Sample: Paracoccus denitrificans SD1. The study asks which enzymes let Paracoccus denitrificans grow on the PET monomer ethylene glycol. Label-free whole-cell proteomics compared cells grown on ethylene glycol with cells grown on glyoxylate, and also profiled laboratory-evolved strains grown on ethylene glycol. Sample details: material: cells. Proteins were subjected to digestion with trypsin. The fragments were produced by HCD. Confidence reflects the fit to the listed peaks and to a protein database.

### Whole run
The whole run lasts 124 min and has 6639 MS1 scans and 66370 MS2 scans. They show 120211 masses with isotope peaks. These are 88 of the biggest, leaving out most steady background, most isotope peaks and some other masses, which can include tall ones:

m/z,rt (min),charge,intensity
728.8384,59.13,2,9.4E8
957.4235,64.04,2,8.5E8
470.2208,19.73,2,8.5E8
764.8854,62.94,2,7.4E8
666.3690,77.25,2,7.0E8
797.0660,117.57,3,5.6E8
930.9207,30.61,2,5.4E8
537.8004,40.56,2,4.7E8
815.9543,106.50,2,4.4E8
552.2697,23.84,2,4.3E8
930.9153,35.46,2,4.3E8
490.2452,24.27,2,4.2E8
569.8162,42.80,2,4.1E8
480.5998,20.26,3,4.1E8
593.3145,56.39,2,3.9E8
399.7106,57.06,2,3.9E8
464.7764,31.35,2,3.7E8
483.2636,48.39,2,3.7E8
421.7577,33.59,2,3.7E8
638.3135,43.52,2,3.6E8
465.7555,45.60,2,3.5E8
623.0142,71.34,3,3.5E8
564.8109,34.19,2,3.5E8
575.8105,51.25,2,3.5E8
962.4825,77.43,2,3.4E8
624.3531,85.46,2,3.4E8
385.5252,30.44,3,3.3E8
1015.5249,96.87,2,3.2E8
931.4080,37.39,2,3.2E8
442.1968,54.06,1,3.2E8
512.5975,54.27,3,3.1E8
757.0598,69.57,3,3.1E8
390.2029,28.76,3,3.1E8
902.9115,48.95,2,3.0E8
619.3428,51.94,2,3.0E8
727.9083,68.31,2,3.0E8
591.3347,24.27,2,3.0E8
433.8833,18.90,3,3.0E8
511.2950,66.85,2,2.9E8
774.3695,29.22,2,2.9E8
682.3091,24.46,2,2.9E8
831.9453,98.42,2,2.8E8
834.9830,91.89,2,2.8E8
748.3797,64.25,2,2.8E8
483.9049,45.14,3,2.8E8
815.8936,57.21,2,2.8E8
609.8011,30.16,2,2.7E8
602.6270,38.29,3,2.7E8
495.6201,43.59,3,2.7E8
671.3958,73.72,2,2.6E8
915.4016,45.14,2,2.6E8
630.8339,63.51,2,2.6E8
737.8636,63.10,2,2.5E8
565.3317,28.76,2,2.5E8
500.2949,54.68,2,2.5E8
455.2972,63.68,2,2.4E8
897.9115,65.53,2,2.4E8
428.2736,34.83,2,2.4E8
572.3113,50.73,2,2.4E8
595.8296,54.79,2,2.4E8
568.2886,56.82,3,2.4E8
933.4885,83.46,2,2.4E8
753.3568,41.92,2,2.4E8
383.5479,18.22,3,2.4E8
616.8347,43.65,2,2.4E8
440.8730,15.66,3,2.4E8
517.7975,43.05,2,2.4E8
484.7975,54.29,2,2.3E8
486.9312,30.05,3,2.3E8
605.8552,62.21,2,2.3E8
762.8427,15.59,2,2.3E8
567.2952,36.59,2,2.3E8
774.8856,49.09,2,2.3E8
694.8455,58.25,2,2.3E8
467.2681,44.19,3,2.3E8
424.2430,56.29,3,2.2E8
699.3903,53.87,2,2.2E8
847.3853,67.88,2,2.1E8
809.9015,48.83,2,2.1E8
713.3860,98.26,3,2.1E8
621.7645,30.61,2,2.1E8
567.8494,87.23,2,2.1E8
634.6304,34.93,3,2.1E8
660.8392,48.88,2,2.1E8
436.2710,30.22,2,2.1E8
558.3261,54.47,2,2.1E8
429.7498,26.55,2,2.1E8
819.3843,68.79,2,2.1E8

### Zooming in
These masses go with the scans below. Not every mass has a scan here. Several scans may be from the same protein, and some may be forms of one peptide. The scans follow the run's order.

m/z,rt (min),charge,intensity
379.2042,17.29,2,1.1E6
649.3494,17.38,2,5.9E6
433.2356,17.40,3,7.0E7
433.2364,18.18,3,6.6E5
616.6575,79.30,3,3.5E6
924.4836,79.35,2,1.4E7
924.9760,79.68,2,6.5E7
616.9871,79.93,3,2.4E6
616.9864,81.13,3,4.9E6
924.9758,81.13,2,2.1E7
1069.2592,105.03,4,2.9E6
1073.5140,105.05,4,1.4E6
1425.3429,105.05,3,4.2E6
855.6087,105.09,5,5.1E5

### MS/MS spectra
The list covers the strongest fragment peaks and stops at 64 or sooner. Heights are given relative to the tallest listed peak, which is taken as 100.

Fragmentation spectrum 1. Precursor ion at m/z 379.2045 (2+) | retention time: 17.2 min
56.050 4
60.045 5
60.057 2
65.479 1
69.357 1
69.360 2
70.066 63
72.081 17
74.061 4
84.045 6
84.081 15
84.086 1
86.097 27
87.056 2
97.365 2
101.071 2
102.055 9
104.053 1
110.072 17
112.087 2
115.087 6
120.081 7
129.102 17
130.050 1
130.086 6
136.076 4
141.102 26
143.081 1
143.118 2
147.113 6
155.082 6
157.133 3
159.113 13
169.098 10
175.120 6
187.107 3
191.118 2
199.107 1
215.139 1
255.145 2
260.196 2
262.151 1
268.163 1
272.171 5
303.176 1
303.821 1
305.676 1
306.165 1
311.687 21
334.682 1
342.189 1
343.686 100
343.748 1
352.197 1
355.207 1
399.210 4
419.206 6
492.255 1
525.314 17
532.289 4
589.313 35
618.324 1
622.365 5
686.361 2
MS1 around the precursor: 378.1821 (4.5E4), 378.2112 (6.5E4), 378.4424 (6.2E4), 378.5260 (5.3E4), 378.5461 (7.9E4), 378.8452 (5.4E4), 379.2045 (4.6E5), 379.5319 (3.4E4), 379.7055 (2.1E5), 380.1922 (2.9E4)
Ions assigned: 175.120 y1, 272.171 y2, 419.206 y3, 532.289 y4, 589.313 y5, 686.361 y6, 343.686 y6^2, 169.098 b2, 255.145 y2-NH3, 355.207 y3-CH4SO, 525.314 y5-CH4SO, 622.365 y6-CH4SO, 311.687 y6-CH4SO^2, 141.102 a2, 155.082 int. PG, 268.163 int. PGI, 70.066 imm. P, 86.097 imm. L/I, 104.053 imm. M, 112.087 imm. R-NH3
Match: APGIM[Oxidation]PR
Confidence in the match: 0.99
Lower-ranked matches: nothing close
Protein: ATP synthase subunit alpha (atpA, A1B8N8)

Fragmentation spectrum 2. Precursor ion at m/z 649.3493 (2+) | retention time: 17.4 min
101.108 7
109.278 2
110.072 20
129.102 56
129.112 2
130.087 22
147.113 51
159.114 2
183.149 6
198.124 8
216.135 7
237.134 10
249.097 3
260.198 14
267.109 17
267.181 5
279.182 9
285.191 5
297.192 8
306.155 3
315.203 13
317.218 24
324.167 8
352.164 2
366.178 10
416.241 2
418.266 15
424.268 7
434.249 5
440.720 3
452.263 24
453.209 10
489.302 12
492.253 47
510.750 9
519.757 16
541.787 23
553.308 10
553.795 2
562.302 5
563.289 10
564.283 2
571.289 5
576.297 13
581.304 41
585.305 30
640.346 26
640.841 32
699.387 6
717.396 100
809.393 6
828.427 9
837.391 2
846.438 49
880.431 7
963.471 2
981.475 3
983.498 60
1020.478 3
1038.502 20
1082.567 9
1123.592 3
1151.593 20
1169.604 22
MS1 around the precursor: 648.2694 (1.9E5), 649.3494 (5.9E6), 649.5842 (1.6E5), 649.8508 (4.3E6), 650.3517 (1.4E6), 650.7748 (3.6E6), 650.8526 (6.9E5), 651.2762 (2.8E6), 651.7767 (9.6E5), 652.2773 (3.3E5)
Ions assigned: 147.113 y1, 260.198 y2, 317.218 y3, 418.266 y4, 489.302 y5, 717.396 y7, 846.438 y8, 983.498 y9, 492.253 y9^2, 1082.567 y10, 541.787 y10^2, 1169.604 y11, 585.305 y11^2, 216.135 b2, 315.203 b3, 452.263 b4, 581.304 b5, 809.393 b7, 880.431 b8, 440.720 b8^2, 981.475 b9, 1038.502 b10, 519.757 b10^2, 1151.593 b11, 576.297 b11^2, 129.102 y1-H2O, 130.087 y1-NH3, 699.387 y7-H2O, 828.427 y8-H2O, 198.124 b2-H2O, 297.192 b3-H2O, 434.249 b4-H2O, 563.289 b5-H2O, 564.283 b5-NH3, 963.471 b9-H2O, 510.750 b10-H2O^2, 101.108 a1, 424.268 a4, 553.308 a5, 1123.592 a11, 640.346 precursor-H2O^2, 640.841 precursor-NH3^2, 237.134 int. VH, 249.097 int. HE-H2O, 267.109 int. HE, 306.155 int. SVH-H2O, 324.167 int. SVH, 366.178 int. VHE, 453.209 int. SVHE, 571.289 int. PMATGL, 110.072 imm. H
Match: KSVHEPMATGLK
Confidence in the match: 0.99
Lower-ranked matches: nothing close
Protein: ATP synthase subunit alpha (atpA, A1B8N8)

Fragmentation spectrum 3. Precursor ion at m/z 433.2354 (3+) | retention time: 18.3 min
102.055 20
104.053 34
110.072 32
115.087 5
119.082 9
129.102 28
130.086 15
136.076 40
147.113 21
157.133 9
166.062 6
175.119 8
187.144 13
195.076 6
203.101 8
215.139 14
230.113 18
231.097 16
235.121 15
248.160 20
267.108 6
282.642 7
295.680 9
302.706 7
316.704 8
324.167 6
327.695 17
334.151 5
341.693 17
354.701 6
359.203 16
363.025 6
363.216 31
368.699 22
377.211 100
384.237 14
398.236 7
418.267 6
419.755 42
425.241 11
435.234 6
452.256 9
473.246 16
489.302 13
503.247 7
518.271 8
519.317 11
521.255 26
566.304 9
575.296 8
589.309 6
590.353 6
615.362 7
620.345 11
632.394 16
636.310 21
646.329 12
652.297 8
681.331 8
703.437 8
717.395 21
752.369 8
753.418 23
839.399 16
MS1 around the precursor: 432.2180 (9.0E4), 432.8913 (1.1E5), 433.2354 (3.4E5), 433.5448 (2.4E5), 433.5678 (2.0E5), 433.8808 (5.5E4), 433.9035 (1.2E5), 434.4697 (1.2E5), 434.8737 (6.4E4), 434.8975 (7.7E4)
Same neutral mass as scan 2, in a different charge state. The peaks in common include that scan's b4, y1, y4, y5 and y7.
Ions assigned: 147.113 y1, 418.267 y4, 489.302 y5, 620.345 y6, 717.395 y7, 359.203 y7^2, 452.256 b4, 129.102 y1-H2O, 130.086 y1-NH3, 435.234 b4-NH3, 282.642 b5-NH3^2, 102.055 imm. E, 104.053 imm. M, 110.072 imm. H
Match: KSVHEPMATGLK
Confidence in the match: 0.99
Lower-ranked matches: nothing close
Protein: ATP synthase subunit alpha (atpA, A1B8N8)
Likely co-fragmented peptide: ITEISADAGPHGK (3+, m/z 432.56): 215.139 b2, 566.304 y6, 681.331 y7, 752.369 y8, 839.399 y9

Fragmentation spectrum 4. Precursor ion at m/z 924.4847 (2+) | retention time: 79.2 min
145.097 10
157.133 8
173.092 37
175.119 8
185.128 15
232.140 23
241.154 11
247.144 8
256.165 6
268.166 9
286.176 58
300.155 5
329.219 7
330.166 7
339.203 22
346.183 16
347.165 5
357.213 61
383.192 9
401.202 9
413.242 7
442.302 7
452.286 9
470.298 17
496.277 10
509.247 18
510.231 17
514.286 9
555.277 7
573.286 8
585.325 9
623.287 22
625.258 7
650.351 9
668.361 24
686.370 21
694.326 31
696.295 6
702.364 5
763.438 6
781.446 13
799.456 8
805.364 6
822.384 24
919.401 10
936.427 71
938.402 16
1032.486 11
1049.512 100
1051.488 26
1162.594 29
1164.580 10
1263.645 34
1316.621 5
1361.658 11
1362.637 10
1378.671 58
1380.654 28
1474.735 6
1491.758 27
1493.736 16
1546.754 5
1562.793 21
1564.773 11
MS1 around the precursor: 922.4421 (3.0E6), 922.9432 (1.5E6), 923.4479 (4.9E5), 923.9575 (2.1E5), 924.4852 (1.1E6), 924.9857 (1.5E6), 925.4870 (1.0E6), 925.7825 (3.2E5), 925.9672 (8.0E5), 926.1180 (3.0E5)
Ions assigned: 175.119 y1, 232.140 y2, 346.183 y3, 509.247 y4, 623.287 y5, 694.326 y6, 822.384 y7, 936.427 y8, 1049.512 y9, 1162.594 y10, 1263.645 y11, 1378.671 y12, 1491.758 y13, 1562.793 y14, 173.092 b2, 286.176 b3, 357.213 b4, 470.298 b5, 585.325 b6, 686.370 b7, 799.456 b8, 805.364 y7-NH3, 919.401 y8-NH3, 1032.486 y9-NH3, 573.286 y10-NH3^2, 1474.735 y13-NH3, 268.166 b3-H2O, 339.203 b4-H2O, 452.286 b5-H2O, 668.361 b7-H2O, 781.446 b8-H2O, 145.097 a2, 329.219 a4, 442.302 a5, 157.133 int. AI-CO, 185.128 int. AI, 256.165 int. AIA, 300.155 int. ALD, 330.166 int. LDT, 401.202 int. ALDT, 413.242 int. IALD
Match: TAIALDTILNQANYNGR
Confidence in the match: 0.99
Lower-ranked matches: nothing close
Protein: ATP synthase subunit alpha (atpA, A1B8N8)

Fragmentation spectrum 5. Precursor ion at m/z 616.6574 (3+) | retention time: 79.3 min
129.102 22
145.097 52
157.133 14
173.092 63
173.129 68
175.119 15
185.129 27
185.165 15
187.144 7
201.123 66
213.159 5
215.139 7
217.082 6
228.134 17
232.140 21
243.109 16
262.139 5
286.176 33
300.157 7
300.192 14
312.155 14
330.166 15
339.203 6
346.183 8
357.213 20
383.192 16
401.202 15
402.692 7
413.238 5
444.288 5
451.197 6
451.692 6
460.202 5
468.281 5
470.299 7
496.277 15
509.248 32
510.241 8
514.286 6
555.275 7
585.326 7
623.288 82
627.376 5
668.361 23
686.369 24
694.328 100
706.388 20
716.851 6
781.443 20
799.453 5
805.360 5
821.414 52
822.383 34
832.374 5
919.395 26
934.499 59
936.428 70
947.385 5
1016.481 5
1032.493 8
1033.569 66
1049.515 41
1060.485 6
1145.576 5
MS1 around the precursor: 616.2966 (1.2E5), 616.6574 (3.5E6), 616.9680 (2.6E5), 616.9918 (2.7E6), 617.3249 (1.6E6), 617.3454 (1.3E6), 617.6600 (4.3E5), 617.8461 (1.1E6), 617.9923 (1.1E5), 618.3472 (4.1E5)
Same neutral mass as scan 4, at another charge and at about the same time. Recurring here: that scan's y2, y3, y4, y5, y6, y7, y8 and y9.
Ions assigned: 175.119 y1, 232.140 y2, 346.183 y3, 509.248 y4, 623.288 y5, 694.328 y6, 822.383 y7, 936.428 y8, 1049.515 y9, 173.092 b2, 286.176 b3, 357.213 b4, 470.299 b5, 585.326 b6, 686.369 b7, 799.453 b8, 805.360 y7-NH3, 919.395 y8-NH3, 460.202 y8-NH3^2, 1032.493 y9-NH3, 1145.576 y10-NH3, 339.203 b4-H2O, 668.361 b7-H2O, 781.443 b8-H2O, 145.097 a2, 157.133 int. AI-CO, 185.129 int. AI, 187.144 int. TI-CO, 215.139 int. TI, 217.082 int. DT, 228.134 int. LN, 243.109 int. NQ, 300.157 int. ALD, 312.155 int. LDT-H2O, 330.166 int. LDT, 401.202 int. ALDT, 413.238 int. IALD
Match: TAIALDTILNQANYNGR
Confidence in the match: 0.99
Lower-ranked matches: nothing close
Protein: ATP synthase subunit alpha (atpA, A1B8N8)
Likely co-fragmented peptide: TVVIDFDVGLR (2+, m/z 617.34): 201.123 b2, 300.192 b3, 706.388 y6, 821.414 y7, 934.499 y8, 1033.569 y9

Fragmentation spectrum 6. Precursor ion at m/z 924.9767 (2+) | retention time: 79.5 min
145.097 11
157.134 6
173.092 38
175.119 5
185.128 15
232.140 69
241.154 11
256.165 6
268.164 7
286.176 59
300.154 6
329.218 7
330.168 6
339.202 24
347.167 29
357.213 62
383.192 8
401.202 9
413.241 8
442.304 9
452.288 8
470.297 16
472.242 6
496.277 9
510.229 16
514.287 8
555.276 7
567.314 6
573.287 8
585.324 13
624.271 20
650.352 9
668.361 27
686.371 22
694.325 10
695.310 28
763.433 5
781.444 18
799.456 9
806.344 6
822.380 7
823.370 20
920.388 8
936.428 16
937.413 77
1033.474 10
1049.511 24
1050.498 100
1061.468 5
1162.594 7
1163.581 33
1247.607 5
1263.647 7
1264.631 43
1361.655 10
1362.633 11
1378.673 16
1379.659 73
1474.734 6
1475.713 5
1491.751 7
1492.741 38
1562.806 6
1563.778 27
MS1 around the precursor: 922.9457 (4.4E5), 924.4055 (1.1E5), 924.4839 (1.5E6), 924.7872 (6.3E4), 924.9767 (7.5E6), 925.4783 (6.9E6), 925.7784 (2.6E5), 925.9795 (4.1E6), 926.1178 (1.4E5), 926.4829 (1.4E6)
Relative to scan 4, this peptide measures about 0.98 Da heavier. Shared peaks include that scan's b3, b4, b5, b6, b7, b8, y1 and y2. Moved by the same mass: that scan's y3 to 347.167, y4 to 510.229, y5 to 624.271, y6 to 695.310, y7 to 823.370.
Ions assigned: 175.119 y1, 232.140 y2, 347.167 y3, 510.229 y4, 624.271 y5, 695.310 y6, 823.370 y7, 937.413 y8, 1050.498 y9, 1163.581 y10, 1264.631 y11, 1379.659 y12, 1492.741 y13, 1563.778 y14, 173.092 b2, 286.176 b3, 357.213 b4, 470.297 b5, 585.324 b6, 686.371 b7, 799.456 b8, 806.344 y7-NH3, 920.388 y8-NH3, 1033.474 y9-NH3, 1247.607 y11-NH3, 1361.655 y12-H2O, 1362.633 y12-NH3, 1474.734 y13-H2O, 1475.713 y13-NH3, 268.164 b3-H2O, 339.202 b4-H2O, 452.288 b5-H2O, 567.314 b6-H2O, 668.361 b7-H2O, 781.444 b8-H2O, 145.097 a2, 329.218 a4, 442.304 a5, 157.134 int. AI-CO, 185.128 int. AI, 256.165 int. AIA, 300.154 int. ALD, 330.168 int. LDT, 401.202 int. ALDT, 413.241 int. IALD
Match: TAIALDTILNQANYN[Deamidated]GR
Confidence in the match: 0.99
Lower-ranked matches: nothing close
Protein: ATP synthase subunit alpha (atpA, A1B8N8)

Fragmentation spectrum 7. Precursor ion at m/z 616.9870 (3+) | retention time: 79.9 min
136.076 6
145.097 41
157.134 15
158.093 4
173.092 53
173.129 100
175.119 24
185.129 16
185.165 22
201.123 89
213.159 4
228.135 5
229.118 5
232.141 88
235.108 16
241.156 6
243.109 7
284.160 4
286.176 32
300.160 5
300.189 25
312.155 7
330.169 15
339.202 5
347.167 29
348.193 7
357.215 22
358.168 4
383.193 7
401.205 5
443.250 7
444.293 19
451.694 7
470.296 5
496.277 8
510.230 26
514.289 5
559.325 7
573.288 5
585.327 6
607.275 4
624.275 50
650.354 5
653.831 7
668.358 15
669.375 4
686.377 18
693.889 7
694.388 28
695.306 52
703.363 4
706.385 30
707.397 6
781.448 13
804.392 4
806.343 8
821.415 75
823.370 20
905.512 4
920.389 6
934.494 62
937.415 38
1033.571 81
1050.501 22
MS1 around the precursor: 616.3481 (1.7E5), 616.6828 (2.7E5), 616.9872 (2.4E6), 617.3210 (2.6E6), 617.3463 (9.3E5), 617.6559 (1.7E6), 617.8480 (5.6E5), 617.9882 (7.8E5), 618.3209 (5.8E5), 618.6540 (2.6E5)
Same neutral mass as scan 6, in a different charge state and at about the same time. The peaks in common include scan 6's y2, y3, y4, y5, y6, y7, y8 and y9.
Ions assigned: 175.119 y1, 232.141 y2, 347.167 y3, 510.230 y4, 624.275 y5, 695.306 y6, 823.370 y7, 937.415 y8, 1050.501 y9, 173.092 b2, 286.176 b3, 357.215 b4, 470.296 b5, 585.327 b6, 686.377 b7, 158.093 y1-NH3, 806.343 y7-NH3, 920.389 y8-NH3, 339.202 b4-H2O, 668.358 b7-H2O, 781.448 b8-H2O, 145.097 a2, 157.134 int. AI-CO, 185.129 int. AI, 201.123 int. LD-CO, 228.135 int. LN, 229.118 int. LD, 243.109 int. NQ, 312.155 int. LDT-H2O, 330.169 int. LDT, 401.205 int. ALDT, 443.250 int. LDTI, 136.076 imm. Y
Match: TAIALDTILNQANYN[Deamidated]GR
Confidence in the match: 0.99
Lower-ranked matches: nothing close
Protein: ATP synthase subunit alpha (atpA, A1B8N8)

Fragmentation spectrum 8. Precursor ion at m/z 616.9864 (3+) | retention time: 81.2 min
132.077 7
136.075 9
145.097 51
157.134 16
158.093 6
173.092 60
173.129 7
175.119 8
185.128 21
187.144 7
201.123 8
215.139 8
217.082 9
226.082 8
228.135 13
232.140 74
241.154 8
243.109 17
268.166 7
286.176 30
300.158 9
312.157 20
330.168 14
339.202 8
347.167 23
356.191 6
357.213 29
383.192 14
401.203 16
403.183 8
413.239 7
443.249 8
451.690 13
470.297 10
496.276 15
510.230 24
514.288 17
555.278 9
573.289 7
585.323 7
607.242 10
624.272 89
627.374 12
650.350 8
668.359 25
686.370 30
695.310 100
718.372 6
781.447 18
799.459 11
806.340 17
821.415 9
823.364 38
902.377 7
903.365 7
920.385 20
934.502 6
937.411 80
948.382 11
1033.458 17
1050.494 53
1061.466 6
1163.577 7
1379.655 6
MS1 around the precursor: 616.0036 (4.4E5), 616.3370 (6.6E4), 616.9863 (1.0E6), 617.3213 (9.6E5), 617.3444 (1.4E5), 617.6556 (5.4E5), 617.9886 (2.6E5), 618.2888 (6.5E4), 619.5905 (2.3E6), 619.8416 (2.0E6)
The same neutral mass as scan 6, at another charge, but 2 min later. The peaks in common include scan 6's y4, y5, y6, y7, y8, y9, y10 and y12.
Ions assigned: 175.119 y1, 232.140 y2, 347.167 y3, 510.230 y4, 624.272 y5, 695.310 y6, 823.364 y7, 937.411 y8, 1050.494 y9, 1163.577 y10, 1379.655 y12, 173.092 b2, 286.176 b3, 357.213 b4, 470.297 b5, 585.323 b6, 686.370 b7, 799.459 b8, 158.093 y1-NH3, 607.242 y5-NH3, 806.340 y7-NH3, 920.385 y8-NH3, 268.166 b3-H2O, 339.202 b4-H2O, 668.359 b7-H2O, 781.447 b8-H2O, 145.097 a2, 157.134 int. AI-CO, 185.128 int. AI, 187.144 int. TI-CO, 215.139 int. TI, 217.082 int. DT, 228.135 int. LN, 243.109 int. NQ, 300.158 int. ALD, 312.157 int. LDT-H2O, 330.168 int. LDT, 356.191 int. LNQ, 401.203 int. ALDT, 413.239 int. IALD, 443.249 int. LDTI, 136.075 imm. Y
Match: TAIALDTILNQANYN[Deamidated]GR
Confidence in the match: 0.99
Lower-ranked matches: nothing close
Protein: ATP synthase subunit alpha (atpA, A1B8N8)

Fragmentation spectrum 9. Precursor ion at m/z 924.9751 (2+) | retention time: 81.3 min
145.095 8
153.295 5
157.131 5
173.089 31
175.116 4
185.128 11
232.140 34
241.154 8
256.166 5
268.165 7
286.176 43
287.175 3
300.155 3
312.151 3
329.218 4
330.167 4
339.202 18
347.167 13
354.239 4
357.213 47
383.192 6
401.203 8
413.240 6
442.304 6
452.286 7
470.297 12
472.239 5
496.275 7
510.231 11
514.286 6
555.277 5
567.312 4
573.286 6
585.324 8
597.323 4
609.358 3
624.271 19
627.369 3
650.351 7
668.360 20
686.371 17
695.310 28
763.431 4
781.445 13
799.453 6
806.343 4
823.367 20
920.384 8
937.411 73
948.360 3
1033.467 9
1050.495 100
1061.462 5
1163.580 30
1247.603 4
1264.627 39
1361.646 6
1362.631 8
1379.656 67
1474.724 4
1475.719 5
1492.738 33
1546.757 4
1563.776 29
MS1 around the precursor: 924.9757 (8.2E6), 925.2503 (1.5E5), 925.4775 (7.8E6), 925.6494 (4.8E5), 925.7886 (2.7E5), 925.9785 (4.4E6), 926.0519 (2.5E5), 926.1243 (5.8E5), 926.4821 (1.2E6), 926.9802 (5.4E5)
Same neutral mass as scan 8, in a different charge state and at about the same time. The peaks in common include that scan's y4, y5, y6, y7, y8, y9, y10 and y12.
Ions assigned: 175.116 y1, 232.140 y2, 347.167 y3, 510.231 y4, 624.271 y5, 695.310 y6, 823.367 y7, 937.411 y8, 1050.495 y9, 1163.580 y10, 1264.627 y11, 1379.656 y12, 1492.738 y13, 1563.776 y14, 173.089 b2, 286.176 b3, 357.213 b4, 470.297 b5, 585.324 b6, 686.371 b7, 799.453 b8, 806.343 y7-NH3, 920.384 y8-NH3, 1033.467 y9-NH3, 1247.603 y11-NH3, 1361.646 y12-H2O, 1362.631 y12-NH3, 1474.724 y13-H2O, 1475.719 y13-NH3, 1546.757 y14-NH3, 268.165 b3-H2O, 339.202 b4-H2O, 452.286 b5-H2O, 567.312 b6-H2O, 668.360 b7-H2O, 781.445 b8-H2O, 145.095 a2, 329.218 a4, 442.304 a5, 185.128 int. AI, 256.166 int. AIA, 300.155 int. ALD, 330.167 int. LDT, 401.203 int. ALDT, 413.240 int. IALD
Match: TAIALDTILNQANYN[Deamidated]GR
Confidence in the match: 0.99
Lower-ranked matches: nothing close
Protein: ATP synthase subunit alpha (atpA, A1B8N8)

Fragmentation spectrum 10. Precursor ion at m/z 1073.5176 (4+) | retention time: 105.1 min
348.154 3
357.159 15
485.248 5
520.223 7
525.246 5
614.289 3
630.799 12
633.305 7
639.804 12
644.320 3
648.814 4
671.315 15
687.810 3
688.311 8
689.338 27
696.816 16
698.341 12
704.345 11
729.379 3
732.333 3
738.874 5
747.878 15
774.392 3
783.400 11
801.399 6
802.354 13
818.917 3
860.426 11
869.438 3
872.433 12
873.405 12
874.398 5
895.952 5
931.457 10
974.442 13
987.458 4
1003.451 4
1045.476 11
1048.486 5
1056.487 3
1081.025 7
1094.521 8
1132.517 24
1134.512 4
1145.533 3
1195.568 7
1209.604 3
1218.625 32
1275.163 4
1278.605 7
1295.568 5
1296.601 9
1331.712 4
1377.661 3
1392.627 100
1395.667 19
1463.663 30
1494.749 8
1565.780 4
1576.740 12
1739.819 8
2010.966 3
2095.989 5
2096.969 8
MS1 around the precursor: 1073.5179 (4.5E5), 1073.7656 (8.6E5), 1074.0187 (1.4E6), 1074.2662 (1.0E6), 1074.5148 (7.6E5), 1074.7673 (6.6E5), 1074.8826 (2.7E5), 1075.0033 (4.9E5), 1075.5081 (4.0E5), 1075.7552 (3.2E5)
Ions assigned: 485.248 y3, 614.289 y4, 671.315 y5, 802.354 y6, 873.405 y7, 974.442 y8, 1045.476 y9, 1132.517 y10, 1295.568 y11, 1392.627 y12, 696.816 y12^2, 1463.663 y13, 732.333 y13^2, 1576.740 y14, 1739.819 y15, 1056.487 y18^2, 729.379 b7, 860.426 b8, 931.457 b9, 1094.521 b10, 1195.568 b11, 1296.601 b12, 648.814 b12^2, 1395.667 b13, 698.341 b13^2, 1494.749 b14, 747.878 b14^2, 1565.780 b15, 783.400 b15^2, 818.917 b16^2, 869.438 b17^2, 2010.966 b20, 687.810 y12-H2O^2, 688.311 y12-NH3^2, 1278.605 b12-H2O, 639.804 b12-H2O^2, 1377.661 b13-H2O, 689.338 b13-H2O^2, 738.874 b14-H2O^2, 774.392 b15-H2O^2, 895.952 b18-H2O^2, 1081.025 b22-H2O^2, 348.154 int. PYS
Match: KLEETGAMAYTTVVAATASDPAPM[Oxidation]QYLAPYSATAMGEYFR at M+1
Confidence in the match: 0.55
Lower-ranked matches: KLEETGAMAYTTVVAATASDP[Oxidation]APMQYLAPYSATAMGEYFR at M+1, probability 0.30; KLEETGAMAYTTVVAATASDPAP[Oxidation]MQYLAPYSATAMGEYFR at M+1, probability 0.05
Protein: ATP synthase subunit alpha (atpA, A1B8N8)

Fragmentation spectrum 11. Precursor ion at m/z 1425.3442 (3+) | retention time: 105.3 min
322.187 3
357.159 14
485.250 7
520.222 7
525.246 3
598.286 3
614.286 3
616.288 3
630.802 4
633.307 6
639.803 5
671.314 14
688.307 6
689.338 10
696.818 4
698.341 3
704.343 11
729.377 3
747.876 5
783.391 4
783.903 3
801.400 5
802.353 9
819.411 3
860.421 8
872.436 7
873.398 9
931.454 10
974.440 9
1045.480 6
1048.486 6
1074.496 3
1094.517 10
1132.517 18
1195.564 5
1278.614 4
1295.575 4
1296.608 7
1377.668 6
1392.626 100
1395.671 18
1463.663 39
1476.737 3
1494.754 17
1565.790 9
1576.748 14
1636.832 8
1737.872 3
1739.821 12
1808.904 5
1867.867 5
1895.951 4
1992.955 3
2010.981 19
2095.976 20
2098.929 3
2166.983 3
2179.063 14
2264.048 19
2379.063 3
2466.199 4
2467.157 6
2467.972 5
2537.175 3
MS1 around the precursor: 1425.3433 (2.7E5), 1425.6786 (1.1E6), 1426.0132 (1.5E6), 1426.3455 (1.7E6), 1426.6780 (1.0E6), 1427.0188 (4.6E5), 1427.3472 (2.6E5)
Ions assigned: 322.187 y2, 485.250 y3, 614.286 y4, 671.314 y5, 802.353 y6, 873.398 y7, 974.440 y8, 1045.480 y9, 1132.517 y10, 1295.575 y11, 1392.626 y12, 696.818 y12^2, 1463.663 y13, 1576.748 y14, 1739.821 y15, 1867.867 y16, 2095.976 y18, 1048.486 y18^2, 2166.983 y19, 2264.048 y20, 2379.063 y21, 2537.175 y23, 729.377 b7, 860.421 b8, 931.454 b9, 1094.517 b10, 1195.564 b11, 598.286 b11^2, 1296.608 b12, 1395.671 b13, 698.341 b13^2, 1494.754 b14, 747.876 b14^2, 1565.790 b15, 783.391 b15^2, 1636.832 b16, 1737.872 b17, 1808.904 b18, 1895.951 b19, 2010.981 b20, 2179.063 b22, 688.307 y12-NH3^2, 1278.614 b12-H2O, 639.803 b12-H2O^2, 1377.668 b13-H2O, 689.338 b13-H2O^2, 1476.737 b14-H2O, 1992.955 b20-H2O, 357.159 int. PMQ, 520.222 int. PMQY, 525.246 int. PAPMQ, 633.307 int. PMQYL, 704.343 int. PMQYLA
Match: KLEETGAMAYTTVVAATASDPAPMQYLAPYSATAMGEYFR
Confidence in the match: 0.99
Lower-ranked matches: nothing close
Protein: ATP synthase subunit alpha (atpA, A1B8N8)

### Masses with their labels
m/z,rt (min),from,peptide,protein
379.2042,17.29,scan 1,APGIM[Oxidation]PR,atpA
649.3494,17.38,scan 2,KSVHEPMATGLK,atpA
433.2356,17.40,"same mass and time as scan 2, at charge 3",KSVHEPMATGLK,atpA
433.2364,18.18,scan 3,KSVHEPMATGLK,atpA
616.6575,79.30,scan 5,TAIALDTILNQANYNGR,atpA
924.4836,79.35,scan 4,TAIALDTILNQANYNGR,atpA
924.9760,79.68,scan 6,TAIALDTILNQANYN[Deamidated]GR,atpA
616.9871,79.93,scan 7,TAIALDTILNQANYN[Deamidated]GR,atpA
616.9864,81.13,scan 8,TAIALDTILNQANYN[Deamidated]GR,atpA
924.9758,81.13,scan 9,TAIALDTILNQANYN[Deamidated]GR,atpA
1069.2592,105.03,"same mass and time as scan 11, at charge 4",KLEETGAMAYTTVVAATASDPAPMQYLAPYSATAMGEYFR,atpA
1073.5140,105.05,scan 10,KLEETGAMAYTTVVAATASDPAPM[Oxidation]QYLAPYSATAMGEYFR at M+1 (site uncertain),atpA
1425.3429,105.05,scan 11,KLEETGAMAYTTVVAATASDPAPMQYLAPYSATAMGEYFR,atpA
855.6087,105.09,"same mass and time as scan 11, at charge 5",KLEETGAMAYTTVVAATASDPAPMQYLAPYSATAMGEYFR,atpA

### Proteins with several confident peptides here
- Scans 1, 2, 3, 4, 5, 6, 7, 8, 9, 10 and 11: 4 peptides of ATP synthase subunit alpha (atpA, A1B8N8). These scans cover residues 133-151, 176-192 and 220-259 of its 511 residues.